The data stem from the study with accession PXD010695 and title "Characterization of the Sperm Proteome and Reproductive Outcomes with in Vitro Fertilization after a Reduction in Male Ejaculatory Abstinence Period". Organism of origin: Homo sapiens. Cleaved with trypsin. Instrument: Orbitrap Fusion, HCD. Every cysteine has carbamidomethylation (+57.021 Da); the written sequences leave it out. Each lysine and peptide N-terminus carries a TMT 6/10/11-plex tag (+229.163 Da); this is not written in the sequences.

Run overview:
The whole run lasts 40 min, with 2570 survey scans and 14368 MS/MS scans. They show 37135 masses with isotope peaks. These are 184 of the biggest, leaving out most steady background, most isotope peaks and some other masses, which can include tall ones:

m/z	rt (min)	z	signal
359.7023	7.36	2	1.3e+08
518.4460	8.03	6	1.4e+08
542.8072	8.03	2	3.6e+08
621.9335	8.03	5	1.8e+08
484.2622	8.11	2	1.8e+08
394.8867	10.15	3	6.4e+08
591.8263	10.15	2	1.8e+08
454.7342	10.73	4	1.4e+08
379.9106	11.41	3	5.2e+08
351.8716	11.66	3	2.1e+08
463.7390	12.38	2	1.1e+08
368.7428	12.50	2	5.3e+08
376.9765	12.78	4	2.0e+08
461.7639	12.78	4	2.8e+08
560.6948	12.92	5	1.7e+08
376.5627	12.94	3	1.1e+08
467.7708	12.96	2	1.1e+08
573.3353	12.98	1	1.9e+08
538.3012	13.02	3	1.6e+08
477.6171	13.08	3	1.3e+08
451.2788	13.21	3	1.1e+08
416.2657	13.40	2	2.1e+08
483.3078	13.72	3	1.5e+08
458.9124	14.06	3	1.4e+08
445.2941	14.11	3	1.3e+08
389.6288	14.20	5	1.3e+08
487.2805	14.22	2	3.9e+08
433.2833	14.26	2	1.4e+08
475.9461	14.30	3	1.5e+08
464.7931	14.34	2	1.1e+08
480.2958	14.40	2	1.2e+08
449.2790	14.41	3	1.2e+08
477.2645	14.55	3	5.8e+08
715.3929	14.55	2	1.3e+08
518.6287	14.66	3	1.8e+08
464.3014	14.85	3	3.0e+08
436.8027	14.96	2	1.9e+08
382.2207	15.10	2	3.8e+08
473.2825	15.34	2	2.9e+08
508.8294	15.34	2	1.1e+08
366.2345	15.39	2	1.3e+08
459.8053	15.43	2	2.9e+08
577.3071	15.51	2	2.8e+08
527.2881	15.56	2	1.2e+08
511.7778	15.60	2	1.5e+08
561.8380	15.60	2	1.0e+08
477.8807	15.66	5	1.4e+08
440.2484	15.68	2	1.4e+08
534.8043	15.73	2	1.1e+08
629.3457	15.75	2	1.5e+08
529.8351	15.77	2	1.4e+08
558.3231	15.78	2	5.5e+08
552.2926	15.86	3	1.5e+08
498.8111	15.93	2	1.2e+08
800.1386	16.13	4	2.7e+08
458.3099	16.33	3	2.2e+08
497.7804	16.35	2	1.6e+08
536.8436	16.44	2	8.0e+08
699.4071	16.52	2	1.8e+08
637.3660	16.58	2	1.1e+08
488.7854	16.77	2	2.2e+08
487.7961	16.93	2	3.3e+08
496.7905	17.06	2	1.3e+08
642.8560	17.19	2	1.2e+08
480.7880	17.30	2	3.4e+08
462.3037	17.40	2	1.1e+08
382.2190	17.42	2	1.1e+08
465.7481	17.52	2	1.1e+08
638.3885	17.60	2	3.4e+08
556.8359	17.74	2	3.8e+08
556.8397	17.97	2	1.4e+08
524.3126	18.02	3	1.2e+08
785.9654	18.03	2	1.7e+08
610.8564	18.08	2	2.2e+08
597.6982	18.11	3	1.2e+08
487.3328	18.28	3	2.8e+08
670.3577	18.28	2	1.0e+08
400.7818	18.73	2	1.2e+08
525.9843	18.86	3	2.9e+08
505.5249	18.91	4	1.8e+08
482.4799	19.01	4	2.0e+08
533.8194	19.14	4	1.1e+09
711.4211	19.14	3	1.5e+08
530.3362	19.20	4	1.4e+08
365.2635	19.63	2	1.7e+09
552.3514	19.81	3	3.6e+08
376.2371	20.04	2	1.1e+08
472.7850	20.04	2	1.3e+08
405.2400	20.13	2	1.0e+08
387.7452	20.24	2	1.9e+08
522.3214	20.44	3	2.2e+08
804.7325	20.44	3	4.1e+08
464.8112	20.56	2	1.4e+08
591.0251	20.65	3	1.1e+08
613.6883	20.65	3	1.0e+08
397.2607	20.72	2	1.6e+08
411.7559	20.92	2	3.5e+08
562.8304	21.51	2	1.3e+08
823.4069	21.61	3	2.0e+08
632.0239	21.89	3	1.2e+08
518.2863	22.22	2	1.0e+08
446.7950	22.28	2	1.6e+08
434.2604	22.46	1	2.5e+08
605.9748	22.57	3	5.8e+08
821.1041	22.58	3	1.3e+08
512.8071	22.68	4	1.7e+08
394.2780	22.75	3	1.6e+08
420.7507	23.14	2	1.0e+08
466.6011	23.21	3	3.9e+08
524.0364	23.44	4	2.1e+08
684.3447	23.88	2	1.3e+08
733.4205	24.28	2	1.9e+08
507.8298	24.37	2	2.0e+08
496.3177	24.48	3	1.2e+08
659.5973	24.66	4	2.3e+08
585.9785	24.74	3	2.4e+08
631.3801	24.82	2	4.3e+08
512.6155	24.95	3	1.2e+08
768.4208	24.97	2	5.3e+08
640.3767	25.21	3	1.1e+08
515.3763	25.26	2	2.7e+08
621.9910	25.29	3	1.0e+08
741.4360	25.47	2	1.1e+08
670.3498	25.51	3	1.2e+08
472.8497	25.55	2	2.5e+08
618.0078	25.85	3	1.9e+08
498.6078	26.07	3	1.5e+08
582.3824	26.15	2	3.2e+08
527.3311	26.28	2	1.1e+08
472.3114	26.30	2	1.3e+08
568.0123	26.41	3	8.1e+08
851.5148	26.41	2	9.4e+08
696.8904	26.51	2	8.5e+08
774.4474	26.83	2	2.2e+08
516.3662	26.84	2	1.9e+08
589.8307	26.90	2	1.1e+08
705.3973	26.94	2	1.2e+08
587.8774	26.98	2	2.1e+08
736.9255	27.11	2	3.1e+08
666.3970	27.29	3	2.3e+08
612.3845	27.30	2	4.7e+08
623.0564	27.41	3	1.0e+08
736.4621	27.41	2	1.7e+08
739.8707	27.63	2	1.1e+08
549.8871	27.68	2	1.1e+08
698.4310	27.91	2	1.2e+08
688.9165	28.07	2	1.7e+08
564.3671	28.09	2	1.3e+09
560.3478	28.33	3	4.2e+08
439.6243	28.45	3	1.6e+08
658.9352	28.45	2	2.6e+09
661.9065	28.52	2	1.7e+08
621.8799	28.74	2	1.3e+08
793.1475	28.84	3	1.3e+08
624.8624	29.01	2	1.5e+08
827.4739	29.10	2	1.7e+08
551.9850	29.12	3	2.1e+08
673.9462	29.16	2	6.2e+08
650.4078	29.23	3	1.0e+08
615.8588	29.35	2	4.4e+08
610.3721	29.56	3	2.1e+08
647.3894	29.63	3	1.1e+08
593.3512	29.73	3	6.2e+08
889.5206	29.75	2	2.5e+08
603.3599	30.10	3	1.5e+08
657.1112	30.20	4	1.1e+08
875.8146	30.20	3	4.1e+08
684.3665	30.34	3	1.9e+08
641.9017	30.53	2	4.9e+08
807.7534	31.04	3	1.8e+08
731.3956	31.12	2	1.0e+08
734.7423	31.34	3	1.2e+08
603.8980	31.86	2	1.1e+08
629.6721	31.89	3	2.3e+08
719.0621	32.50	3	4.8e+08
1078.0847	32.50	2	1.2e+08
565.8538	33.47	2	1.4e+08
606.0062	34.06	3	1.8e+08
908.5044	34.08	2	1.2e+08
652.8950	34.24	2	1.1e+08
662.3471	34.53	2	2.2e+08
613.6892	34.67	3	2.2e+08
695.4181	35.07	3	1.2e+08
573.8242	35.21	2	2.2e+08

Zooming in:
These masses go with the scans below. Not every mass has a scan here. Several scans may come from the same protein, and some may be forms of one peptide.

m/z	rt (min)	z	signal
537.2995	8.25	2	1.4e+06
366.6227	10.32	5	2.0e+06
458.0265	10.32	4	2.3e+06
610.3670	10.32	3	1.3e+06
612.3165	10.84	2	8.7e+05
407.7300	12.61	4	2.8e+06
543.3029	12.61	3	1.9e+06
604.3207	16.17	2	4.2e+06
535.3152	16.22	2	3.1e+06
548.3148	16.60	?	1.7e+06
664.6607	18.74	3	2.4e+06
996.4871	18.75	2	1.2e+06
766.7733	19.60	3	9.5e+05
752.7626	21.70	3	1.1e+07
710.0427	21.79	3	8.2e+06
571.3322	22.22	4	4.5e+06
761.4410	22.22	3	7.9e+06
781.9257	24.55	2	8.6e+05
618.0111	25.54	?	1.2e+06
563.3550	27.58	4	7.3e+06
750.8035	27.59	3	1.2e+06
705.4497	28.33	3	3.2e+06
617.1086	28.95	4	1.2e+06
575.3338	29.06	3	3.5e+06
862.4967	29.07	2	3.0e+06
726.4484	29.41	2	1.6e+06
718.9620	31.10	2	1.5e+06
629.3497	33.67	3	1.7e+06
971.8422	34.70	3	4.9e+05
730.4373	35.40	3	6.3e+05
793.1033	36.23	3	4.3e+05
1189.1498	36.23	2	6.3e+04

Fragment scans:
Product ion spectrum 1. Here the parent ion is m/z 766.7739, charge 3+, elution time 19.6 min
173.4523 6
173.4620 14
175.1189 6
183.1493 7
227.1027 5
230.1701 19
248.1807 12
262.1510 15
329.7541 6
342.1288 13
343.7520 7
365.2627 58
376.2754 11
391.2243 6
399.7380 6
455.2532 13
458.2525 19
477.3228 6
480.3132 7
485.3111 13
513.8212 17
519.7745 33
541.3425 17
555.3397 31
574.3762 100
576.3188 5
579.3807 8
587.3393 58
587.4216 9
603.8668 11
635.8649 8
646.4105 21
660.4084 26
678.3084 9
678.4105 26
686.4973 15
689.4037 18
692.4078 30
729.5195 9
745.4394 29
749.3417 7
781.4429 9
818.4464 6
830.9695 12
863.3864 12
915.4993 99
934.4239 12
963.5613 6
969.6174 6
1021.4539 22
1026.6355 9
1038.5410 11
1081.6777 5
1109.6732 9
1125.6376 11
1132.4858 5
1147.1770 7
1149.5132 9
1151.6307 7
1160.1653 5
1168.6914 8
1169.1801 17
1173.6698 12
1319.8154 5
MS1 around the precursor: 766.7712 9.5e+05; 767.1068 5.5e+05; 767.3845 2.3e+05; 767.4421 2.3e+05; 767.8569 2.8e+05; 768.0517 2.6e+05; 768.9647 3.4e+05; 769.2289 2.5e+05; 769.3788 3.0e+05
Fragment ions: 376.2754 = y(1) | 477.3228 = y(2) | 574.3762 = y(3) | 689.4037 = y(4) | 818.4464 = y(5) | 915.4993 = y(6) | 458.2525 = y(6)++ | 1125.6376 = y(8) | 686.4973 = b(2) | 343.7520 = b(2)++ | 969.6174 = b(5) | 485.3111 = b(5)++ | 1026.6355 = b(6) | 513.8212 = b(6)++ | 1173.6698 = b(7) | 587.3393 = b(7)++ | 635.8649 = b(8)++ | 692.4078 = b(9)++ | 1109.6732 = b(7)-CH4SO | 1319.8154 = b(9)-CH4SO | 745.4394 = parent-CH4SO+++ | 227.1027 = int PE | 342.1288 = int PED | 230.1701 = whole tag
Top hit: KVPGEGM(+15.99)PLPEDPTK
P(correct): 99%

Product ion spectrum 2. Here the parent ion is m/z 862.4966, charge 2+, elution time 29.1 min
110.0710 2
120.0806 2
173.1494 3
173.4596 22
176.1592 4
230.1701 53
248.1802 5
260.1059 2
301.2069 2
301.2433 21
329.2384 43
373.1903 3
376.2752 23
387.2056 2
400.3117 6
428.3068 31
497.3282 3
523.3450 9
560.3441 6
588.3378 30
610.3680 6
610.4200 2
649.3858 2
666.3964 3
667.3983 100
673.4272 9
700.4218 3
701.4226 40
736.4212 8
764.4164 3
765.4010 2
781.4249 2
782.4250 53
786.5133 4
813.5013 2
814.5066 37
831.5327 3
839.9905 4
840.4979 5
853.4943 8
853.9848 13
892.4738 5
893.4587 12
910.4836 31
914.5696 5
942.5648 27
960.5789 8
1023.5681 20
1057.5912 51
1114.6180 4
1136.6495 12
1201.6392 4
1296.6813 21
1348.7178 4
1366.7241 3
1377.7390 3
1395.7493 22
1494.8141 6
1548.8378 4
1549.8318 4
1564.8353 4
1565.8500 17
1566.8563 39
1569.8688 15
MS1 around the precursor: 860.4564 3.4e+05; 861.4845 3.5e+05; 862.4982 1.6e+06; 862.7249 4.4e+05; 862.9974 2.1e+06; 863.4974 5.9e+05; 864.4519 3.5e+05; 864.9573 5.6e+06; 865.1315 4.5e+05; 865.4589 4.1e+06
Fragment ions: 376.2752 = y(1) | 523.3450 = y(2) | 667.3983 = y(4) | 782.4250 = y(5) | 910.4836 = y(6) | 1023.5681 = y(7) | 1136.6495 = y(8) | 1296.6813 = y(9) | 1395.7493 = y(10) | 329.2384 = b(1) | 428.3068 = b(2) | 588.3378 = b(3) | 701.4226 = b(4) | 814.5066 = b(5) | 942.5648 = b(6) | 1057.5912 = b(7) | 1114.6180 = b(8) | 1201.6392 = b(9) | 1348.7178 = b(10) | 649.3858 = y(4)-H2O | 764.4164 = y(5)-H2O | 765.4010 = y(5)-NH3 | 892.4738 = y(6)-H2O | 893.4587 = y(6)-NH3 | 1377.7390 = y(10)-H2O | 301.2433 = a(1) | 400.3117 = a(2) | 560.3441 = a(3) | 673.4272 = a(4) | 786.5133 = a(5) | 914.5696 = a(6) | 853.4943 = parent-H2O++ | 853.9848 = parent-NH3++ | 260.1059 = int VC | 373.1903 = int VCL | 387.2056 = int CLI | 120.0806 = F immonium | 230.1701 = whole tag
Top hit: VVCLIQN(+0.98)GSFK
P(correct): 99%

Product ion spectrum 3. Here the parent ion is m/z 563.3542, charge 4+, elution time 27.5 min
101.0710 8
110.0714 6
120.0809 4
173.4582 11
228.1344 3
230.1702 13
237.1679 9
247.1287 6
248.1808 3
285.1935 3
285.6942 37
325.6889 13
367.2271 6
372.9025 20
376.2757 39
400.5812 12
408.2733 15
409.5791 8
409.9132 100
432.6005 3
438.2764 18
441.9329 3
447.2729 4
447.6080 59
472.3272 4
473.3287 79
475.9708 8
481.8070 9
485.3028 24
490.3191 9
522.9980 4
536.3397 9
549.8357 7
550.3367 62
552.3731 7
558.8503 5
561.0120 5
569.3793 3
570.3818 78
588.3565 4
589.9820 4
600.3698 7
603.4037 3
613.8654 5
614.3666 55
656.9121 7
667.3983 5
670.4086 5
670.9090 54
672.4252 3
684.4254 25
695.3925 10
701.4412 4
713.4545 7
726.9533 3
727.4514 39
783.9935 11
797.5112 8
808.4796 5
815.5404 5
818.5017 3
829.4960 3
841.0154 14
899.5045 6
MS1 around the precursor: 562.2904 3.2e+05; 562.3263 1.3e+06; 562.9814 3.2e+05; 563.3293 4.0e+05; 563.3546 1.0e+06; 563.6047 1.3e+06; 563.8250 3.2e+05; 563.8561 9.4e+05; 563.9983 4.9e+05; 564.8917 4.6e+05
Fragment ions: 376.2757 = y(1) | 473.3287 = y(2) | 237.1679 = y(2)++ | 570.3818 = y(3) | 285.6942 = y(3)++ | 684.4254 = y(4) | 797.5112 = y(5) | 815.5404 = b(3) | 408.2733 = b(3)++ | 481.8070 = b(4)++ | 550.3367 = b(5)++ | 367.2271 = b(5)+++ | 614.3666 = b(6)++ | 409.9132 = b(6)+++ | 670.9090 = b(7)++ | 447.6080 = b(7)+++ | 727.4514 = b(8)++ | 485.3028 = b(8)+++ | 783.9935 = b(9)++ | 522.9980 = b(9)+++ | 841.0154 = b(10)++ | 561.0120 = b(10)+++ | 552.3731 = y(3)-H2O | 667.3983 = y(4)-NH3 | 558.8503 = parent-H2O++++ | 228.1344 = int LN | 101.0710 = Q immonium | 110.0714 = H immonium | 120.0809 = F immonium | 230.1702 = whole tag
Top hit: LKDFHQLLLNPPK
P(correct): 99%

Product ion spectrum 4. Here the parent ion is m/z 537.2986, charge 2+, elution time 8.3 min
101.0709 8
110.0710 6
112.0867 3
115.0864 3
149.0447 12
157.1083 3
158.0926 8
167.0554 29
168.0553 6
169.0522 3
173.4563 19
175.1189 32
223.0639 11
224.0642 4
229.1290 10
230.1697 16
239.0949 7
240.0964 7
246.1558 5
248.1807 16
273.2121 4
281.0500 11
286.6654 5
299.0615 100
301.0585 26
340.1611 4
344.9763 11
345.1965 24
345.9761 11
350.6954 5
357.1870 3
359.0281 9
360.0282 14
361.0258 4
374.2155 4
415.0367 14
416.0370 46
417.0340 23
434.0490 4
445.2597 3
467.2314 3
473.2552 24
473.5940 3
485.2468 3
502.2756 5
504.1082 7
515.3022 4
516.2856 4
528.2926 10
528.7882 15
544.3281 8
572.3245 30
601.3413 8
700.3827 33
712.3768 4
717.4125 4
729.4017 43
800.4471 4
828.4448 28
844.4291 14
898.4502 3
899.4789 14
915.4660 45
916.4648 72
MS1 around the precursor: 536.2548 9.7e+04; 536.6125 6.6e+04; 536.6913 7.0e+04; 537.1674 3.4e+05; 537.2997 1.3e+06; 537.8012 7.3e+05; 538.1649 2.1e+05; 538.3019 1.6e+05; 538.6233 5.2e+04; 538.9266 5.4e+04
Fragment ions: 175.1189 = y(1) | 246.1558 = y(2) | 374.2155 = y(3) | 502.2756 = y(4) | 601.3413 = y(5) | 729.4017 = y(6) | 345.1965 = b(1) | 473.2552 = b(2) | 572.3245 = b(3) | 700.3827 = b(4) | 828.4448 = b(5) | 899.4789 = b(6) | 157.1083 = y(1)-H2O | 158.0926 = y(1)-NH3 | 229.1290 = y(2)-NH3 | 357.1870 = y(3)-NH3 | 485.2468 = y(4)-NH3 | 712.3768 = y(6)-NH3 | 445.2597 = a(2) | 544.3281 = a(3) | 800.4471 = a(5) | 528.2926 = parent-H2O++ | 528.7882 = parent-NH3++ | 101.0709 = Q immonium | 112.0867 = R-NH3 immonium | 230.1697 = whole tag
Top hit: DQVQQAR
P(correct): 99%

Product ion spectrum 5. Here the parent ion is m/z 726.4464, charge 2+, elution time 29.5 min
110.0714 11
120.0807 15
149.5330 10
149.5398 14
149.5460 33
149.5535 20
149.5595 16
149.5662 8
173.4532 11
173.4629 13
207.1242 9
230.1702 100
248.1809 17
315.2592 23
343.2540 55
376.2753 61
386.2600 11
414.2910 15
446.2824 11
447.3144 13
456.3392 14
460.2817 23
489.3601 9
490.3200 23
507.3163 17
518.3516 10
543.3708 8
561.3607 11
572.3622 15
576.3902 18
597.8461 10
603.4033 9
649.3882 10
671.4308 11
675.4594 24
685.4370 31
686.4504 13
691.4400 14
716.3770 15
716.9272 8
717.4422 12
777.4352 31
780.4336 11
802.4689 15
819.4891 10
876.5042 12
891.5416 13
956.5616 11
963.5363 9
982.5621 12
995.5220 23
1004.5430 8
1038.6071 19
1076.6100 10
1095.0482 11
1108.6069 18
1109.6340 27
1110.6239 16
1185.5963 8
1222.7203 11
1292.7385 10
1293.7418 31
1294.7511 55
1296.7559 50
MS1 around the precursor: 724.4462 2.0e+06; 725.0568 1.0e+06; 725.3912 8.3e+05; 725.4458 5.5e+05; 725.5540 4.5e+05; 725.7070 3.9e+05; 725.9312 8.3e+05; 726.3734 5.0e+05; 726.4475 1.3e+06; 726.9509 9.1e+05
Fragment ions: 376.2753 = y(1) | 489.3601 = y(2) | 576.3902 = y(3) | 675.4594 = y(4) | 891.5416 = y(6) | 1038.6071 = y(7) | 1109.6340 = y(8) | 343.2540 = b(1) | 414.2910 = b(2) | 561.3607 = b(3) | 777.4352 = b(5) | 876.5042 = b(6) | 963.5363 = b(7) | 1076.6100 = b(8) | 315.2592 = a(1) | 717.4422 = parent-H2O++ | 120.0807 = F immonium | 230.1702 = whole tag
Top hit: LAFTDVSIK
P(correct): 99%

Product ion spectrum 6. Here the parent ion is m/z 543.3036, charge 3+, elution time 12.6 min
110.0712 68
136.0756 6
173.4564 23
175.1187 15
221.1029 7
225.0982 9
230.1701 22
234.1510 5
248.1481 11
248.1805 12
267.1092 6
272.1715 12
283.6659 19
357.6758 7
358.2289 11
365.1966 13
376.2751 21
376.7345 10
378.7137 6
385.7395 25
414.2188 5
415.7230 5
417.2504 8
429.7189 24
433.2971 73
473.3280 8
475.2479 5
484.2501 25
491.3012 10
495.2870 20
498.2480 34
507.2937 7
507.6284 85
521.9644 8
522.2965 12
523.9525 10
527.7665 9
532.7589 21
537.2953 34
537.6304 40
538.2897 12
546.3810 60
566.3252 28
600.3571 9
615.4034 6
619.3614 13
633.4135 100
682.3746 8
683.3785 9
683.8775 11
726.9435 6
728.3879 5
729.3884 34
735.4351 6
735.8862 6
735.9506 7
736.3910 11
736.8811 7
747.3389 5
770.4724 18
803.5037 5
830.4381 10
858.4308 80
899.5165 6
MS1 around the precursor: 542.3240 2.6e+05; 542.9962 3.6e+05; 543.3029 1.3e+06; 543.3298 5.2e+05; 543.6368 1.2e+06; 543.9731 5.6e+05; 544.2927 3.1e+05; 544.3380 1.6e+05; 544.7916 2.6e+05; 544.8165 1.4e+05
Fragment ions: 376.2751 = y(1) | 433.2971 = y(2) | 546.3810 = y(3) | 633.4135 = y(4) | 770.4724 = y(5) | 385.7395 = y(5)++ | 899.5165 = y(6) | 358.2289 = b(1) | 495.2870 = b(2) | 248.1481 = b(2)++ | 566.3252 = b(3) | 283.6659 = b(3)++ | 729.3884 = b(4) | 365.1966 = b(4)++ | 858.4308 = b(5) | 429.7189 = b(5)++ | 498.2480 = b(6)++ | 615.4034 = y(4)-H2O | 376.7345 = y(5)-H2O++ | 532.7589 = b(7)-H2O++ | 830.4381 = a(5) | 537.2953 = parent-H2O+++ | 537.6304 = parent-NH3+++ | 225.0982 = int HS | 267.1092 = int EH | 110.0712 = H immonium | 136.0756 = Y immonium | 230.1701 = whole tag
Top hit: QHAYEHSLGK
P(correct): 99%

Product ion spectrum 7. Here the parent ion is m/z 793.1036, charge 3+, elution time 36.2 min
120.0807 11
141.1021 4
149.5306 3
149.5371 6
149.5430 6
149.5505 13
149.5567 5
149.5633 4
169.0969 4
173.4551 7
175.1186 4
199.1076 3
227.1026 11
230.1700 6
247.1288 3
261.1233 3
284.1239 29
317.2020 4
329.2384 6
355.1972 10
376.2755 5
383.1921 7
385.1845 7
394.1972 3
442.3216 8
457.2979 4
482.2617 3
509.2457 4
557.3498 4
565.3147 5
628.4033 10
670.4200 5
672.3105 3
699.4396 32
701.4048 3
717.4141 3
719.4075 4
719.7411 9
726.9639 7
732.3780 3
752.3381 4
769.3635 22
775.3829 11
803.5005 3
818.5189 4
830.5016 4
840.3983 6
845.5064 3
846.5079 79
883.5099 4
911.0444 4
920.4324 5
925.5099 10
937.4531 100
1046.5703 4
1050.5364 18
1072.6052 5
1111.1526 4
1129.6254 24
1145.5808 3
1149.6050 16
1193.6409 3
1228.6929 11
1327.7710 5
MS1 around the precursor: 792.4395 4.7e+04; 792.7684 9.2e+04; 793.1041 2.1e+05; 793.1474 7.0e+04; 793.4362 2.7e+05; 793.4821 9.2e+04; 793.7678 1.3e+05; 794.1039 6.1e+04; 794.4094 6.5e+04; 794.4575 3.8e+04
Fragment ions: 175.1186 = y(1) | 509.2457 = y(4) | 672.3105 = y(5) | 769.3635 = y(6) | 385.1845 = y(6)++ | 840.3983 = y(7) | 937.4531 = y(8) | 1050.5364 = y(9) | 1149.6050 = y(10) | 329.2384 = b(1) | 442.3216 = b(2) | 628.4033 = b(3) | 699.4396 = b(4) | 846.5079 = b(5) | 1072.6052 = b(7) | 1129.6254 = b(8) | 1228.6929 = b(9) | 1327.7710 = b(10) | 752.3381 = y(6)-NH3 | 920.4324 = y(8)-NH3 | 141.1021 = int PA-CO | 169.0969 = int PA | 199.1076 = int PE-CO | 227.1026 = int PE | 261.1233 = int PY | 284.1239 = int PEG | 383.1921 = int PEGV | 482.2617 = int PEGVV | 120.0807 = F immonium | 230.1700 = whole tag
Top hit: VLWAFPEGVVLPAPYYGNR
P(correct): 99%

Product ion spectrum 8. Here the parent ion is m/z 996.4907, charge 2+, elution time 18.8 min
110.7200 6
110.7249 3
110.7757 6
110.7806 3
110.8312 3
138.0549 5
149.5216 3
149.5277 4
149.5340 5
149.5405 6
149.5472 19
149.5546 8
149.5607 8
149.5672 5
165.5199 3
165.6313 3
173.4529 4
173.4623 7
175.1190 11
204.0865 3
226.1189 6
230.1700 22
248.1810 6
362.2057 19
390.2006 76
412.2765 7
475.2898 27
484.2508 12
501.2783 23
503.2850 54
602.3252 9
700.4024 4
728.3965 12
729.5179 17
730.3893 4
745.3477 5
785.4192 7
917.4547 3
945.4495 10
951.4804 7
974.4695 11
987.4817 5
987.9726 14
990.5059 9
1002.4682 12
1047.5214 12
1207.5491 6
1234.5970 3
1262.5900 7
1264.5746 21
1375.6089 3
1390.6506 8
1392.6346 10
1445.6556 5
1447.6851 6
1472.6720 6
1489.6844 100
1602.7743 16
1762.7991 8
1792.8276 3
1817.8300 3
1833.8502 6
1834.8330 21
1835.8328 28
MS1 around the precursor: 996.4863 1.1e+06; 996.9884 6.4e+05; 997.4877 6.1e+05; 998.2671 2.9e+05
Fragment ions: 175.1190 = y(1) | 501.2783 = y(4) | 602.3252 = y(5) | 730.3893 = y(6) | 990.5059 = y(8) | 1047.5214 = y(9) | 1207.5491 = y(10) | 1264.5746 = y(11) | 1392.6346 = y(12) | 1489.6844 = y(13) | 745.3477 = y(13)++ | 1602.7743 = y(14) | 390.2006 = b(1) | 503.2850 = b(2) | 728.3965 = b(4) | 785.4192 = b(5) | 945.4495 = b(6) | 1002.4682 = b(7) | 1262.5900 = b(9) | 1390.6506 = b(10) | 484.2508 = y(4)-NH3 | 1375.6089 = y(12)-NH3 | 1472.6720 = y(13)-NH3 | 362.2057 = a(1) | 475.2898 = a(2) | 700.4024 = a(4) | 917.4547 = a(6) | 974.4695 = a(7) | 1234.5970 = a(9) | 987.4817 = parent-H2O++ | 987.9726 = parent-NH3++ | 226.1189 = int PQ | 230.1700 = whole tag
Top hit: CLPQGCGPYQTPQTR
P(correct): 99%

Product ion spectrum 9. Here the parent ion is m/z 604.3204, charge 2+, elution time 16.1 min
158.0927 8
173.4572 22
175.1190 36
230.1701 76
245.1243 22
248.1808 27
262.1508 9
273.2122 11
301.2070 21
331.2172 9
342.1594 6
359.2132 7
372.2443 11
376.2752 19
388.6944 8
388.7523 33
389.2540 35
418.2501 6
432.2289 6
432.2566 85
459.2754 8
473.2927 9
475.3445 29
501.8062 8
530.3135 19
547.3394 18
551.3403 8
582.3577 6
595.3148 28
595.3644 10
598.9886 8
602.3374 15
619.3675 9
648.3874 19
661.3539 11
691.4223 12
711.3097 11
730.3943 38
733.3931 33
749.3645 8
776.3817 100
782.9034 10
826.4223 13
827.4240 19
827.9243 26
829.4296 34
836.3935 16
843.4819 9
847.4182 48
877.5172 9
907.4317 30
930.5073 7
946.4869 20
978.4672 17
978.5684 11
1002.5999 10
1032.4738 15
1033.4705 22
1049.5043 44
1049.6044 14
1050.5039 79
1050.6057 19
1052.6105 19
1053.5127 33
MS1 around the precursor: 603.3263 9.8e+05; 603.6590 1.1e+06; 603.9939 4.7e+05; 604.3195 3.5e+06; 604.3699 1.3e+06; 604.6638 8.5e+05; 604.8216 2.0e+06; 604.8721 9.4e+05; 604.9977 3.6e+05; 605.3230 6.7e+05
Fragment ions: 175.1190 = y(1) | 262.1508 = y(2) | 432.2566 = y(4) | 749.3645 = y(7) | 836.3935 = y(8) | 907.4317 = y(9) | 301.2070 = b(1) | 372.2443 = b(2) | 459.2754 = b(3) | 530.3135 = b(4) | 661.3539 = b(5) | 776.3817 = b(6) | 847.4182 = b(7) | 946.4869 = b(8) | 158.0927 = y(1)-NH3 | 245.1243 = y(2)-NH3 | 273.2122 = a(1) | 595.3148 = parent-H2O++ | 230.1701 = whole tag
Top hit: AASAMDAVSR
P(correct): 99%

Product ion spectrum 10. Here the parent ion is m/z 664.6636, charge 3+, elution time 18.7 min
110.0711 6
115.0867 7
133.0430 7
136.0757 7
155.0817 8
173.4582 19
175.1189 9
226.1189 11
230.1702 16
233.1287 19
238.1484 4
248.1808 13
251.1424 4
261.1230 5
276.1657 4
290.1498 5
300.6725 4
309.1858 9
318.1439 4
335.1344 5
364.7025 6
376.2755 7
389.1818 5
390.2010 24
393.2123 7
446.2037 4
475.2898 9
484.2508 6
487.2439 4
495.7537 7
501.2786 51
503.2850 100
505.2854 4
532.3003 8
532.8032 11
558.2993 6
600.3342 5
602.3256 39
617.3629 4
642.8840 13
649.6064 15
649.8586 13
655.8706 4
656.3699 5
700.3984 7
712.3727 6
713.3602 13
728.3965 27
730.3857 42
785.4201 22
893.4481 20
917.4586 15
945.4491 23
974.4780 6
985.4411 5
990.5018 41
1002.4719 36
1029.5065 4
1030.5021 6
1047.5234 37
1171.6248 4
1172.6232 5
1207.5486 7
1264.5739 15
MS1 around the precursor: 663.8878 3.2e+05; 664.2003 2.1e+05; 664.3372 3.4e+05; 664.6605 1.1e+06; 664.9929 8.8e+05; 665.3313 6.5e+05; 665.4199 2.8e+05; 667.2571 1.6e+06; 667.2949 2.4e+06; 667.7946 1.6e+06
The same neutral mass as scan 8, in a different charge state and at about the same time. Recurring here: that scan's y(1), y(4), y(5), y(6), y(8), y(9), y(10) and y(11).
Fragment ions: 175.1189 = y(1) | 276.1657 = y(2) | 501.2786 = y(4) | 251.1424 = y(4)++ | 602.3256 = y(5) | 730.3857 = y(6) | 893.4481 = y(7) | 990.5018 = y(8) | 495.7537 = y(8)++ | 1047.5234 = y(9) | 1207.5486 = y(10) | 1264.5739 = y(11) | 390.2010 = b(1) | 503.2850 = b(2) | 600.3342 = b(3) | 728.3965 = b(4) | 785.4201 = b(5) | 945.4491 = b(6) | 1002.4719 = b(7) | 484.2508 = y(4)-NH3 | 712.3727 = y(6)-H2O | 713.3602 = y(6)-NH3 | 487.2439 = y(8)-NH3++ | 1029.5065 = y(9)-H2O | 1030.5021 = y(9)-NH3 | 985.4411 = b(7)-NH3 | 475.2898 = a(2) | 700.3984 = a(4) | 917.4586 = a(6) | 974.4780 = a(7) | 155.0817 = int GP | 226.1189 = int PQ | 233.1287 = int PY-CO | 261.1230 = int PY | 318.1439 = int GPY | 389.1818 = int PYQ | 446.2037 = int GPYQ | 133.0430 = C(cam) immonium | 136.0757 = Y immonium | 230.1702 = whole tag
Top hit: CLPQGCGPYQTPQTR
P(correct): 99%

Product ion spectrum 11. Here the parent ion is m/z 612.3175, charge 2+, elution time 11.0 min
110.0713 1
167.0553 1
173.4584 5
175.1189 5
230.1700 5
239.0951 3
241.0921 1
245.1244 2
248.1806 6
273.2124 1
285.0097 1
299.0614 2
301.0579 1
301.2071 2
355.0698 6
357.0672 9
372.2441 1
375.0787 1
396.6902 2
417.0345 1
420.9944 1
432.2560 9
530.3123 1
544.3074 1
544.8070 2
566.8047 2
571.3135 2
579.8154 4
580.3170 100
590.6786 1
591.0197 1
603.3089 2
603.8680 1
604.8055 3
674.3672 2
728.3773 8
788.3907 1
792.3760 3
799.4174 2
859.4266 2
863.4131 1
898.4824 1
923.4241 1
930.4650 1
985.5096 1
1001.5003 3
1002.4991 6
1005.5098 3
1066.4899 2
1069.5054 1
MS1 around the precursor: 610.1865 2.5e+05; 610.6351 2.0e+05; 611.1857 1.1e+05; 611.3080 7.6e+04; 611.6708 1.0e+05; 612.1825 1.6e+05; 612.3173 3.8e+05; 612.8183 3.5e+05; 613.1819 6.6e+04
Against scan 9, this peptide measures about 15.99 Da heavier. The peaks in common include scan 9's b(1), b(2), b(4), y(1) and y(4). Moved by the same mass: scan 9's b(6) to 792.3760, b(7) to 863.4131, y(9) to 923.4241.
Fragment ions: 175.1189 = y(1) | 432.2560 = y(4) | 923.4241 = y(9) | 301.2071 = b(1) | 372.2441 = b(2) | 530.3123 = b(4) | 792.3760 = b(6) | 863.4131 = b(7) | 245.1244 = y(2)-NH3 | 788.3907 = y(8)-CH4SO | 859.4266 = y(9)-CH4SO | 728.3773 = b(6)-CH4SO | 799.4174 = b(7)-CH4SO | 898.4824 = b(8)-CH4SO | 985.5096 = b(9)-CH4SO | 273.2124 = a(1) | 580.3170 = parent-CH4SO++ | 603.3089 = parent-H2O++ | 230.1700 = whole tag
Top hit: AASAM(+15.99)DAVSR
P(correct): 90%

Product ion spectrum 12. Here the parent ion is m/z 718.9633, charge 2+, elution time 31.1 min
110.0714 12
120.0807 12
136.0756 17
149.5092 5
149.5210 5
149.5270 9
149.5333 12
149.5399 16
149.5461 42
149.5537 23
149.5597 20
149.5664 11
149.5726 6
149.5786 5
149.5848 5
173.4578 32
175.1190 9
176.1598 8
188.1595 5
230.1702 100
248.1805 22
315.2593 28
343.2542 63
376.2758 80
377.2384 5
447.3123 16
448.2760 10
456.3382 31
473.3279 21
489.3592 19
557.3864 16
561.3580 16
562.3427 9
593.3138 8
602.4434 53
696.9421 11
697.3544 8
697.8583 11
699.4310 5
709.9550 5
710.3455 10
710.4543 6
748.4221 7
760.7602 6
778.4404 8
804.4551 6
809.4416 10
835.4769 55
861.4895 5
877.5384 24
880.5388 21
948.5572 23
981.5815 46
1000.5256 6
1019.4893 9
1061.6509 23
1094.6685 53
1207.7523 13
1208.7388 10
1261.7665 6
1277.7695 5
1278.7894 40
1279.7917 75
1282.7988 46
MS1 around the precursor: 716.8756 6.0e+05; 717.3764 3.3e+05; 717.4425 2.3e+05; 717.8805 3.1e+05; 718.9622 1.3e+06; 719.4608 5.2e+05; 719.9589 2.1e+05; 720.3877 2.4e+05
Fragment ions: 376.2758 = y(1) | 489.3592 = y(2) | 602.4434 = y(3) | 880.5388 = y(5) | 981.5815 = y(6) | 1094.6685 = y(7) | 343.2542 = b(1) | 456.3382 = b(2) | 557.3864 = b(3) | 835.4769 = b(5) | 948.5572 = b(6) | 1061.6509 = b(7) | 315.2593 = a(1) | 709.9550 = parent-H2O++ | 136.0756 = Y immonium | 230.1702 = whole tag | 710.4543 = parent-H2O++ iso1
Top hit: IITYDLIK
P(correct): 98%

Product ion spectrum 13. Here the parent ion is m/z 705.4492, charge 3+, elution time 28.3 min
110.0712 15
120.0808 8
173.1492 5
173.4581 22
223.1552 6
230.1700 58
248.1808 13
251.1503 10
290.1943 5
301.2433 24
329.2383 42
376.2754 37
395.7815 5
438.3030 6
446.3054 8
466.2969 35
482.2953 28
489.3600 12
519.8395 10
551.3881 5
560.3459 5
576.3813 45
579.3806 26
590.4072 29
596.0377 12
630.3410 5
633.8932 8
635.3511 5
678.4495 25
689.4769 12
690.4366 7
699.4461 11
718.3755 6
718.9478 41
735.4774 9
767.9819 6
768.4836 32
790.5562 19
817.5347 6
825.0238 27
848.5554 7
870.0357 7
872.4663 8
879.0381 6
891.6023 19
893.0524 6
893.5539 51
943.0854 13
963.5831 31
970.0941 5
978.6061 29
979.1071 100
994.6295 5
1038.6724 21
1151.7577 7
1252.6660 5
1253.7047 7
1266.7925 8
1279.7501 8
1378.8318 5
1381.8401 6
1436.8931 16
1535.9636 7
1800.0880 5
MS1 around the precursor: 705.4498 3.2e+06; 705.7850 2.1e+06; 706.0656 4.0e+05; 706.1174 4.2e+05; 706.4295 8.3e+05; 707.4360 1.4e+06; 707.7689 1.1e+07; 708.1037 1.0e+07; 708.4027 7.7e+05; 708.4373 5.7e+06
Fragment ions: 376.2754 = y(1) | 790.5562 = y(3) | 395.7815 = y(3)++ | 891.6023 = y(4) | 446.3054 = y(4)++ | 1038.6724 = y(5) | 519.8395 = y(5)++ | 1151.7577 = y(6) | 576.3813 = y(6)++ | 1266.7925 = y(7) | 633.8932 = y(7)++ | 690.4366 = y(8)++ | 1436.8931 = y(9) | 718.9478 = y(9)++ | 1535.9636 = y(10) | 768.4836 = y(10)++ | 825.0238 = y(11)++ | 893.5539 = y(12)++ | 596.0377 = y(12)+++ | 329.2383 = b(1) | 466.2969 = b(2) | 579.3806 = b(3) | 290.1943 = b(3)++ | 678.4495 = b(4) | 735.4774 = b(5) | 848.5554 = b(6) | 963.5831 = b(7) | 482.2953 = b(7)++ | 870.0357 = b(12)++ | 301.2433 = a(1) | 438.3030 = a(2) | 551.3881 = a(3) | 699.4461 = parent-H2O+++ | 223.1552 = int HL-CO | 251.1503 = int HL | 110.0712 = H immonium | 120.0808 = F immonium | 230.1700 = whole tag
Top hit: VHLVGIDIFTGKK
P(correct): 99%

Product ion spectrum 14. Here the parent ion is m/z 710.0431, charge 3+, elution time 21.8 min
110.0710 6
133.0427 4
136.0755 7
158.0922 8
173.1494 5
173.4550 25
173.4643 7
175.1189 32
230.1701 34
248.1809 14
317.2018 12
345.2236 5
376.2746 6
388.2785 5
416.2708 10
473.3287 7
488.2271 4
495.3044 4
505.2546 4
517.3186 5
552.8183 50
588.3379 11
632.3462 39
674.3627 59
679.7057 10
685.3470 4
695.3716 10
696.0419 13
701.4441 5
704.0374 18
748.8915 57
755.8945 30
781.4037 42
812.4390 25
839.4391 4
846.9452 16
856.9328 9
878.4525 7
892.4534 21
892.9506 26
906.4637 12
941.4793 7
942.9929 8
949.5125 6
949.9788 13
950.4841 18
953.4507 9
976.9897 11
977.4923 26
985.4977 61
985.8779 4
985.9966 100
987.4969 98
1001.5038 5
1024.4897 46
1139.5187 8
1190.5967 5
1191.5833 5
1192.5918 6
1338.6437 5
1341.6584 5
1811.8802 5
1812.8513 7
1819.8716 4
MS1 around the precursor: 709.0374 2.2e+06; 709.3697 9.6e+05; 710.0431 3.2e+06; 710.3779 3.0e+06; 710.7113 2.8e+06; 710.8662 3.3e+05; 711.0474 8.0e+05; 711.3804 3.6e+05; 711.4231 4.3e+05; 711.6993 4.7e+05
Fragment ions: 175.1189 = y(1) | 345.2236 = y(3) | 505.2546 = y(4) | 781.4037 = y(6) | 953.4507 = y(8) | 1024.4897 = y(9) | 1139.5187 = y(10) | 748.8915 = y(11)++ | 856.9328 = y(13)++ | 906.4637 = y(14)++ | 317.2018 = b(1) | 416.2708 = b(2) | 517.3186 = b(3) | 632.3462 = b(4) | 495.3044 = b(5)++ | 552.8183 = b(6)++ | 588.3379 = b(7)++ | 674.3627 = b(9)++ | 755.8945 = b(10)++ | 812.4390 = b(11)++ | 892.4534 = b(12)++ | 158.0922 = y(1)-NH3 | 488.2271 = y(4)-NH3 | 388.2785 = a(2) | 704.0374 = parent-H2O+++ | 133.0427 = C(cam) immonium | 136.0755 = Y immonium | 230.1701 = whole tag | 892.9506 = b(12)++ iso1
Top hit: SVTDKDAGDYLCVAR
P(correct): 99%

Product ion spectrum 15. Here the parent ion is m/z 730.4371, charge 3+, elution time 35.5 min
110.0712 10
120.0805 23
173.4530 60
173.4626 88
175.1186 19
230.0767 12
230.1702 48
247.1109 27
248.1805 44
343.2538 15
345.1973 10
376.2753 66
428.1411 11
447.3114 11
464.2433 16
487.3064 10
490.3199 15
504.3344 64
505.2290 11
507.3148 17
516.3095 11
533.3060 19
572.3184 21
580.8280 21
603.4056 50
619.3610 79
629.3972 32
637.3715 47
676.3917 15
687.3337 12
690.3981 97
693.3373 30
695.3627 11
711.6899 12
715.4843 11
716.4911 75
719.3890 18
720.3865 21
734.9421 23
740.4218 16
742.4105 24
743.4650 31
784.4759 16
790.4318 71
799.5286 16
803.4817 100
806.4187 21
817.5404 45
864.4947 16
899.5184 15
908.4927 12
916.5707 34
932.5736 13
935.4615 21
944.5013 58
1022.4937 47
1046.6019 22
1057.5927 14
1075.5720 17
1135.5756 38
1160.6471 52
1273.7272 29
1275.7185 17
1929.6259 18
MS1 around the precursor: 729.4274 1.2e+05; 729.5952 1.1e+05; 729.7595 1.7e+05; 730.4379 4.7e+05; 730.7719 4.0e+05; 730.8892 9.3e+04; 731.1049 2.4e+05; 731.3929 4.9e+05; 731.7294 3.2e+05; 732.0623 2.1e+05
Fragment ions: 376.2753 = y(1) | 504.3344 = y(2) | 619.3610 = y(3) | 690.3981 = y(4) | 803.4817 = y(5) | 916.5707 = y(6) | 343.2538 = b(1) | 490.3199 = b(2) | 603.4056 = b(3) | 716.4911 = b(4) | 817.5404 = b(5) | 932.5736 = b(6) | 1046.6019 = b(7) | 1160.6471 = b(8) | 1273.7272 = b(9) | 487.3064 = y(2)-NH3 | 799.5286 = b(5)-H2O | 230.0767 = int N(+0.98)N | 120.0805 = F immonium | 230.1702 = whole tag
Top hit: IFLLTN(+0.98)NNLLLADQK
P(correct): 85%
Competing matches: IFLLTNN(+0.98)NLLLADQK, 15%

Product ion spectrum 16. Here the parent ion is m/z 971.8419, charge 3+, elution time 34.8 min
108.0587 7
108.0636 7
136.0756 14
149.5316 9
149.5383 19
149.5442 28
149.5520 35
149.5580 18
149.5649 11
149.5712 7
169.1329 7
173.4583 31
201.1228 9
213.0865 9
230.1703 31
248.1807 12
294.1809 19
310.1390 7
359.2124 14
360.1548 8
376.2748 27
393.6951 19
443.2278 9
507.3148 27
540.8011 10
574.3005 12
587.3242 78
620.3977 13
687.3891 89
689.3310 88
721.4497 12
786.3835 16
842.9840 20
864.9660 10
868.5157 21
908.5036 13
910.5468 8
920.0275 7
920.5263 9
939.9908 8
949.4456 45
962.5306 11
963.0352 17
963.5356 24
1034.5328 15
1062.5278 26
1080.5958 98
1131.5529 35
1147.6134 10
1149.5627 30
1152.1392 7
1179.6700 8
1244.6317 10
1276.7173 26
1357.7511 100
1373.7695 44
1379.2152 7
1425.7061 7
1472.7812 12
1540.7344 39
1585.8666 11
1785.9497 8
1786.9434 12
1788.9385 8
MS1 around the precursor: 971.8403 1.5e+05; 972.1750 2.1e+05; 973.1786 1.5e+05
Fragment ions: 376.2748 = y(1) | 507.3148 = y(2) | 620.3977 = y(3) | 721.4497 = y(4) | 868.5157 = y(5) | 1080.5958 = y(7) | 540.8011 = y(7)++ | 1179.6700 = y(8) | 1276.7173 = y(9) | 1373.7695 = y(10) | 687.3891 = y(10)++ | 574.3005 = b(3) | 689.3310 = b(4) | 786.3835 = b(5) | 949.4456 = b(6) | 1062.5278 = b(7) | 1149.5627 = b(8) | 1425.7061 = b(10) | 1540.7344 = b(11) | 1131.5529 = b(8)-H2O | 1244.6317 = b(9)-H2O | 1034.5328 = a(7) | 201.1228 = int LS | 213.0865 = int DP | 294.1809 = int PPV | 310.1390 = int DPP | 360.1548 = int PDF | 136.0756 = Y immonium | 230.1703 = whole tag
Top hit: SQEDPYLSIYDPPVPDFTIMK
P(correct): 99%

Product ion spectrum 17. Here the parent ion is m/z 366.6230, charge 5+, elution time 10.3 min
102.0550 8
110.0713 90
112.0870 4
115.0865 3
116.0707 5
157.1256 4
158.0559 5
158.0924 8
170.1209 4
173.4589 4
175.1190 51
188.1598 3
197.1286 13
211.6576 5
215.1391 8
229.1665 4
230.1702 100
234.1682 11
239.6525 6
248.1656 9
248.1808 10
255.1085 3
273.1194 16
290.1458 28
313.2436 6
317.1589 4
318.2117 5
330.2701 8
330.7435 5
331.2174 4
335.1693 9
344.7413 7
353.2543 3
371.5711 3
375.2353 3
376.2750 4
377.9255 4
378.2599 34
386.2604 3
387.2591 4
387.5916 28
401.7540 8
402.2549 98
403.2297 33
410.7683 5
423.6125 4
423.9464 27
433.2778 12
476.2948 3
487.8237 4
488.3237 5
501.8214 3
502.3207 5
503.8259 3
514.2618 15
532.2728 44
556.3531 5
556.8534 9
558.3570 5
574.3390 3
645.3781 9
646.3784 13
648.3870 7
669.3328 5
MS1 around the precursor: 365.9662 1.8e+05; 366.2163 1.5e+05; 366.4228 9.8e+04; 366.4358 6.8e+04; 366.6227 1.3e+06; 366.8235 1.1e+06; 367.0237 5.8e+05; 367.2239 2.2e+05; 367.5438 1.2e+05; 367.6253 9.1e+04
Fragment ions: 175.1190 = y(1) | 290.1458 = y(2) | 403.2297 = y(3) | 532.2728 = y(4) | 669.3328 = y(5) | 335.1693 = y(5)++ | 331.2174 = b(1) | 344.7413 = b(2)++ | 402.2549 = b(3)++ | 387.5916 = b(4)+++ | 433.2778 = b(5)+++ | 476.2948 = b(6)+++ | 158.0924 = y(1)-NH3 | 273.1194 = y(2)-NH3 | 514.2618 = y(4)-H2O | 102.0550 = E immonium | 110.0713 = H immonium | 112.0870 = R-NH3 immonium | 230.1702 = whole tag
Top hit: TKDKHEIDR
P(correct): 99%

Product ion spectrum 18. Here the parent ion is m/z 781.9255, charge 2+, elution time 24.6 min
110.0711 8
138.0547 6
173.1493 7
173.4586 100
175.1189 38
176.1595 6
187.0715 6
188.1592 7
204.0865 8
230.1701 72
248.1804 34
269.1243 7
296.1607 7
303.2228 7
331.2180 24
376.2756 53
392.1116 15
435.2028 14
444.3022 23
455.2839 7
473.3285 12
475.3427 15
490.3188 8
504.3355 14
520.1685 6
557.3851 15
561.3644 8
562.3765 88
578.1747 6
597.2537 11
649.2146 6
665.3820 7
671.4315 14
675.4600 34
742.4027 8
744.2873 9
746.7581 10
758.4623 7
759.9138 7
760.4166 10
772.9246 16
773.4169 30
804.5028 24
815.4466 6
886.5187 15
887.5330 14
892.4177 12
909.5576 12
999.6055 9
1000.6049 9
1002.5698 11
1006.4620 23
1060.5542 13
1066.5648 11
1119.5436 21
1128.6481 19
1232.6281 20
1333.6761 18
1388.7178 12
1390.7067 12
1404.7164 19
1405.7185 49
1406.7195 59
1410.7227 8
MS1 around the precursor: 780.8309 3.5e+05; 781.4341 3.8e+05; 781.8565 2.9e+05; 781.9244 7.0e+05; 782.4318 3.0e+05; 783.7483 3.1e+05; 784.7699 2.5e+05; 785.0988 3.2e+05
Fragment ions: 175.1189 = y(1) | 435.2028 = y(3) | 892.4177 = y(7) | 1006.4620 = y(8) | 1119.5436 = y(9) | 1232.6281 = y(10) | 331.2180 = b(1) | 444.3022 = b(2) | 557.3851 = b(3) | 671.4315 = b(4) | 758.4623 = b(5) | 886.5187 = b(6) | 999.6055 = b(7) | 1128.6481 = b(8) | 1388.7178 = b(10) | 303.2228 = a(1) | 772.9246 = parent-H2O++ | 773.4169 = parent-NH3++ | 230.1701 = whole tag | 1000.6049 = b(7) iso1
Top hit: TLLNSQLEMER
P(correct): 99%

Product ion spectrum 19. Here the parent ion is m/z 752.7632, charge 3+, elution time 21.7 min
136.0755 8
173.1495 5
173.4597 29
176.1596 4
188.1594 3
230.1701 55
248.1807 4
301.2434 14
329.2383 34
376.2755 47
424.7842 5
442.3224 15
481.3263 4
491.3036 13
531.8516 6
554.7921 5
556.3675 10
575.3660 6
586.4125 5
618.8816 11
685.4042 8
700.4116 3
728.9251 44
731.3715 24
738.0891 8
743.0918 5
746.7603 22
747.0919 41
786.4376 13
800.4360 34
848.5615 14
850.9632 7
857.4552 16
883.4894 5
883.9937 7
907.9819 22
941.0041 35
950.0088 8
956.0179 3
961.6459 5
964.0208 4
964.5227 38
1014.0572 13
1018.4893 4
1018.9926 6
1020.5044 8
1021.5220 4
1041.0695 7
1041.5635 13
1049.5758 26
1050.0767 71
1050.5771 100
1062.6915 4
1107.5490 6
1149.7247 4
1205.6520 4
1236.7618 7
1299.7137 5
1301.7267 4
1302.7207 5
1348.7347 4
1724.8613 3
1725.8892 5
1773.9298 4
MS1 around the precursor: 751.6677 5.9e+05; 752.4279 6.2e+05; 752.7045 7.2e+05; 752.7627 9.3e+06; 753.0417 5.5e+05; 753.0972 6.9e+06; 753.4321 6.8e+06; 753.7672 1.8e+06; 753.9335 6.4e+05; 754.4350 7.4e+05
Fragment ions: 376.2755 = y(1) | 491.3036 = y(2) | 848.5615 = y(3) | 424.7842 = y(3)++ | 961.6459 = y(4) | 481.3263 = y(4)++ | 1062.6915 = y(5) | 531.8516 = y(5)++ | 1149.7247 = y(6) | 575.3660 = y(6)++ | 1236.7618 = y(7) | 618.8816 = y(7)++ | 700.4116 = y(8)++ | 728.9251 = y(9)++ | 786.4376 = y(10)++ | 850.9632 = y(11)++ | 907.9819 = y(12)++ | 964.5227 = y(13)++ | 329.2383 = b(1) | 442.3224 = b(2) | 556.3675 = b(3) | 685.4042 = b(4) | 800.4360 = b(5) | 857.4552 = b(6) | 1107.5490 = b(8) | 883.4894 = b(12)++ | 941.0041 = b(13)++ | 956.0179 = y(13)-NH3++ | 301.2434 = a(1) | 746.7603 = parent-H2O+++ | 747.0919 = parent-NH3+++ | 136.0755 = Y immonium | 230.1701 = whole tag | 883.9937 = b(12)++ iso1
Top hit: VLNEDGYSSTIKDK
P(correct): 99%

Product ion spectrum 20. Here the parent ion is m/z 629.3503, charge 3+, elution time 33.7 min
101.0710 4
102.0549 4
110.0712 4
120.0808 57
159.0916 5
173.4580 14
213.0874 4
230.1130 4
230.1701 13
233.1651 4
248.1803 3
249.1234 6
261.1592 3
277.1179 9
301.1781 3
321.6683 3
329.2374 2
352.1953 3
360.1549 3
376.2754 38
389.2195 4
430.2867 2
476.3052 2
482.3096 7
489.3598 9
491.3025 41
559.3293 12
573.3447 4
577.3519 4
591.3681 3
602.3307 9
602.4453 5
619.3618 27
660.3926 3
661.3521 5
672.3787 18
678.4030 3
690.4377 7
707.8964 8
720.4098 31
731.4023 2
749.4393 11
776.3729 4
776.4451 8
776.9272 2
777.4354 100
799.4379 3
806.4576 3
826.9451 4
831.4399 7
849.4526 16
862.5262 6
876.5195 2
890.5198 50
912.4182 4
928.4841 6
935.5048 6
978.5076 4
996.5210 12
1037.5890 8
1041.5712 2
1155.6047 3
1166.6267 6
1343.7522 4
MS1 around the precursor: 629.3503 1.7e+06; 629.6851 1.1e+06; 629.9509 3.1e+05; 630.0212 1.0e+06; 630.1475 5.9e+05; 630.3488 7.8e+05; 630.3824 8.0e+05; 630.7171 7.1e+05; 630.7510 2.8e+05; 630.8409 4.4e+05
Fragment ions: nothing assigned
Top hit: unassigned

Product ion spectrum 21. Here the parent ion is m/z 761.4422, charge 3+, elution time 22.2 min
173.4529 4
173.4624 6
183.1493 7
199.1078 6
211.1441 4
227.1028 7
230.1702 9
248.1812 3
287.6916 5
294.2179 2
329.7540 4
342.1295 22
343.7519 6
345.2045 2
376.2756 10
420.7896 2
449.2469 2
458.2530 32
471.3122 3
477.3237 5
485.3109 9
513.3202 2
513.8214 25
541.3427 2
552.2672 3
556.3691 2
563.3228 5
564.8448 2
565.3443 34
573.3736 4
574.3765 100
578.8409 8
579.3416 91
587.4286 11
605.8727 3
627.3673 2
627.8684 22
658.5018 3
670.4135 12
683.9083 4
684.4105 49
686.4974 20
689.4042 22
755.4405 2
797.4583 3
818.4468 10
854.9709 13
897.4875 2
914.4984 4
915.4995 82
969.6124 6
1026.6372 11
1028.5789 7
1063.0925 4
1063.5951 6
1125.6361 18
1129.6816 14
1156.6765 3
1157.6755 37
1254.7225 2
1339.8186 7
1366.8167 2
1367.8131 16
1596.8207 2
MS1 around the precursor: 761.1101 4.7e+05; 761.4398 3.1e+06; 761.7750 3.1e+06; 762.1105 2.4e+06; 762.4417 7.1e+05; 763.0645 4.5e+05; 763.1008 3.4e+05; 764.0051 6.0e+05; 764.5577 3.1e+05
Compared with scan 1, this peptide measures about 16.00 Da lighter. Shared peaks include that scan's y(1), y(2), y(3), y(4), y(5), y(6), y(6)++ and y(8). Shifted by that mass, divided by the ion's charge: scan 1's b(7) to 1157.6755, b(7)++ to 579.3416, b(8)++ to 627.8684, b(9)++ to 684.4105.
Fragment ions: 376.2756 = y(1) | 477.3237 = y(2) | 574.3765 = y(3) | 287.6916 = y(3)++ | 689.4042 = y(4) | 345.2045 = y(4)++ | 818.4468 = y(5) | 915.4995 = y(6) | 458.2530 = y(6)++ | 1028.5789 = y(7) | 1125.6361 = y(8) | 563.3228 = y(8)++ | 1596.8207 = y(13) | 587.4286 = b(1) | 294.2179 = b(1)++ | 686.4974 = b(2) | 343.7519 = b(2)++ | 420.7896 = b(4)++ | 969.6124 = b(5) | 485.3109 = b(5)++ | 1026.6372 = b(6) | 513.8214 = b(6)++ | 1157.6755 = b(7) | 579.3416 = b(7)++ | 1254.7225 = b(8) | 627.8684 = b(8)++ | 1367.8131 = b(9) | 684.4105 = b(9)++ | 797.4583 = b(11)++ | 854.9709 = b(12)++ | 556.3691 = y(3)-H2O | 897.4875 = y(6)-H2O | 449.2469 = y(6)-H2O++ | 658.5018 = a(2) | 1129.6816 = a(7) | 1339.8186 = a(9) | 755.4405 = parent-H2O+++ | 183.1493 = int PL-CO | 199.1078 = int PT | 211.1441 = int PL | 227.1028 = int PE | 342.1295 = int PED | 552.2672 = int PLPED | 230.1702 = whole tag
Top hit: KVPGEGMPLPEDPTK
P(correct): 99%

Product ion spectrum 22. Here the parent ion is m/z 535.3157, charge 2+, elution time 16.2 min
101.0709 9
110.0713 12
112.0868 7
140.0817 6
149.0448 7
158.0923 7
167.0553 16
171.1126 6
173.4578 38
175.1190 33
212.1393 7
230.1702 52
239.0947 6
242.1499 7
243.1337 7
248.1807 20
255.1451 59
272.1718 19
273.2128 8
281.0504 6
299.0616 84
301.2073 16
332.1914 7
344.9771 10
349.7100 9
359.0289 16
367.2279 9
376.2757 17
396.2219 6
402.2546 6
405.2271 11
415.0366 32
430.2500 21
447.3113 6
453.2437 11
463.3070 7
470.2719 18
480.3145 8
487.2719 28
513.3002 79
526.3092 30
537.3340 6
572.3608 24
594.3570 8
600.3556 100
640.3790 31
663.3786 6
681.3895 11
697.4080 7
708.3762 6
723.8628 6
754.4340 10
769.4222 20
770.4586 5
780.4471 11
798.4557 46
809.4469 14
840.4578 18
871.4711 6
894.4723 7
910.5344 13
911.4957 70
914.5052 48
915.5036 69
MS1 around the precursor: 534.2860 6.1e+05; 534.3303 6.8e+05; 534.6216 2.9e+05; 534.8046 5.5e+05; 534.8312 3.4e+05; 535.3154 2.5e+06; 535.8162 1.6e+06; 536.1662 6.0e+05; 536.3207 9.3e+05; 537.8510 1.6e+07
Fragment ions: 175.1190 = y(1) | 272.1718 = y(2) | 470.2719 = y(4) | 640.3790 = y(6) | 769.4222 = y(7) | 301.2073 = b(1) | 430.2500 = b(2) | 487.2719 = b(3) | 600.3556 = b(4) | 697.4080 = b(5) | 798.4557 = b(6) | 158.0923 = y(1)-NH3 | 255.1451 = y(2)-NH3 | 453.2437 = y(4)-NH3 | 780.4471 = b(6)-H2O | 273.2128 = a(1) | 402.2546 = a(2) | 572.3608 = a(4) | 770.4586 = a(6) | 526.3092 = parent-H2O++ | 112.0868 = R-NH3 immonium | 230.1702 = whole tag
Top hit: AEGIPTPR
P(correct): 99%

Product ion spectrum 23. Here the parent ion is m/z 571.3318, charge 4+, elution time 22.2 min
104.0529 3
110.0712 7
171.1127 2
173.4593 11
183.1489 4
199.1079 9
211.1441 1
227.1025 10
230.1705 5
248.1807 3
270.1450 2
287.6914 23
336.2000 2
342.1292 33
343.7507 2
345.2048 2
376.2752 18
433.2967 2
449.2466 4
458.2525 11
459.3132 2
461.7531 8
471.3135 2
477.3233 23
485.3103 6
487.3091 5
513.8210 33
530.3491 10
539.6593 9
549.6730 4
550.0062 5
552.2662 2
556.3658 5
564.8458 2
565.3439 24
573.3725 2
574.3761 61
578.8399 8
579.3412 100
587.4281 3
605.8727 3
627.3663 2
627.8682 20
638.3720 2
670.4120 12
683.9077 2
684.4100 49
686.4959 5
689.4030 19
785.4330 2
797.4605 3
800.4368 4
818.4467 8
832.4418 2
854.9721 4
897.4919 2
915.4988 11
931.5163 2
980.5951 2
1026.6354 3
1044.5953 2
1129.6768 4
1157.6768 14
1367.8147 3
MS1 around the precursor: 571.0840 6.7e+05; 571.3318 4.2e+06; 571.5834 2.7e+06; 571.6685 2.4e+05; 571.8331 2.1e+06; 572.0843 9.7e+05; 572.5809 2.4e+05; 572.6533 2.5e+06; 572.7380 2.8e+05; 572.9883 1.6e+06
The same neutral mass as scan 21, at another charge and at about the same time. Recurring here: scan 21's y(2), y(3), y(3)++, y(4), y(4)++, y(5), y(6) and y(6)++.
Fragment ions: 376.2752 = y(1) | 477.3233 = y(2) | 574.3761 = y(3) | 287.6914 = y(3)++ | 689.4030 = y(4) | 345.2048 = y(4)++ | 818.4467 = y(5) | 915.4988 = y(6) | 458.2525 = y(6)++ | 587.4281 = b(1) | 686.4959 = b(2) | 343.7507 = b(2)++ | 485.3103 = b(5)++ | 1026.6354 = b(6) | 513.8210 = b(6)++ | 1157.6768 = b(7) | 579.3412 = b(7)++ | 627.8682 = b(8)++ | 1367.8147 = b(9) | 684.4100 = b(9)++ | 797.4605 = b(11)++ | 854.9721 = b(12)++ | 459.3132 = y(2)-H2O | 556.3658 = y(3)-H2O | 336.2000 = y(4)-H2O++ | 800.4368 = y(5)-H2O | 897.4919 = y(6)-H2O | 449.2466 = y(6)-H2O++ | 1129.6768 = a(7) | 171.1127 = int PT-CO | 183.1489 = int PL-CO | 199.1079 = int PT | 211.1441 = int PL | 227.1025 = int PE | 342.1292 = int PED | 552.2662 = int PLPED | 104.0529 = M immonium | 230.1705 = whole tag
Top hit: KVPGEGMPLPEDPTK
P(correct): 99%

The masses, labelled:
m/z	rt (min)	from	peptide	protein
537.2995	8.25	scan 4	DQVQQAR	PLIN3
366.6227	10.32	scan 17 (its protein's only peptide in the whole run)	TKDKHEIDR	GRK3 (or a close relative) (rests on one peptide)
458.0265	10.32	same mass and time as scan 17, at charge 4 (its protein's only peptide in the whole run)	TKDKHEIDR	GRK3 (or a close relative) (rests on one peptide)
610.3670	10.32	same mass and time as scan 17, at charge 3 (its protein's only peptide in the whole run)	TKDKHEIDR	GRK3 (or a close relative) (rests on one peptide)
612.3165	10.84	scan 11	AASAM(+15.99)DAVSR	PPP6R2
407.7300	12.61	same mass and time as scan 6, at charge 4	QHAYEHSLGK	PLIN3
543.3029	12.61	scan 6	QHAYEHSLGK	PLIN3
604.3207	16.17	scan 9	AASAMDAVSR	PPP6R2
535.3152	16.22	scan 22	AEGIPTPR	MXRA5
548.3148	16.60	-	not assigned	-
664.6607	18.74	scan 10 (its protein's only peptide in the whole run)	CLPQGCGPYQTPQTR	CPT1B (rests on one peptide)
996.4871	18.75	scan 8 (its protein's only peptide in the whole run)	CLPQGCGPYQTPQTR	CPT1B (rests on one peptide)
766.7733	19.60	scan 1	KVPGEGM(+15.99)PLPEDPTK	DNAJB13
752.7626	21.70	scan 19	VLNEDGYSSTIKDK	DNAJB13
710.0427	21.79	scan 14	SVTDKDAGDYLCVAR	MXRA5
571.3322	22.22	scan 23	KVPGEGMPLPEDPTK	DNAJB13
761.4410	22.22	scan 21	KVPGEGMPLPEDPTK	DNAJB13
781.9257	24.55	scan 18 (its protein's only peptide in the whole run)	TLLNSQLEMER	TMF1 (rests on one peptide)
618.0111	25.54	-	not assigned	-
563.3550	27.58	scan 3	LKDFHQLLLNPPK	PPP6R2
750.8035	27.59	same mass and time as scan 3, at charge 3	LKDFHQLLLNPPK	PPP6R2
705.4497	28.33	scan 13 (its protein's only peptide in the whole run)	VHLVGIDIFTGKK	EIF5A (or a close relative) (rests on one peptide)
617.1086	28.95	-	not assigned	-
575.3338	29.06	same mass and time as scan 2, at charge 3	VVCLIQN(+0.98)GSFK	SRP72
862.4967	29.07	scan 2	VVCLIQN(+0.98)GSFK	SRP72
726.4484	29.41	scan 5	LAFTDVSIK	MX1
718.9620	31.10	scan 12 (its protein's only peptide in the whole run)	IITYDLIK	SLC27A2 (rests on one peptide)
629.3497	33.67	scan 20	not assigned	-
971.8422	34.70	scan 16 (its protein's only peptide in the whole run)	SQEDPYLSIYDPPVPDFTIMK	MPI (rests on one peptide)
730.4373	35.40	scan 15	IFLLTN(+0.98)NNLLLADQK (site uncertain)	MYO1B
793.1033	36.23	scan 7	VLWAFPEGVVLPAPYYGNR	MXRA5
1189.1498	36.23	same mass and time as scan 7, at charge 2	VLWAFPEGVVLPAPYYGNR	MXRA5

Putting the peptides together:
- Scans 1, 19, 21 and 23: 2 peptides of DnaJ homolog subfamily B member 13 (DNAJB13, P59910). These scans cover residues 165-178 and 272-286 of its 316 residues.
- Scans 3, 9 and 11: 2 peptides of Serine/threonine-protein phosphatase 6 regulatory subunit 2 (PPP6R2, O75170). These scans cover residues 312-324 and 837-846 of its 966 residues.
- Scans 4 and 6: 2 peptides of Perilipin-3 (PLIN3, O60664). These scans cover residues 248-257 and 357-363 of its 434 residues.
- Scans 7, 14 and 22: 3 peptides of Matrix-remodeling-associated protein 5 (MXRA5, Q9NR99). These scans cover residues 2210-2224 and 2468-2494 of its 2828 residues.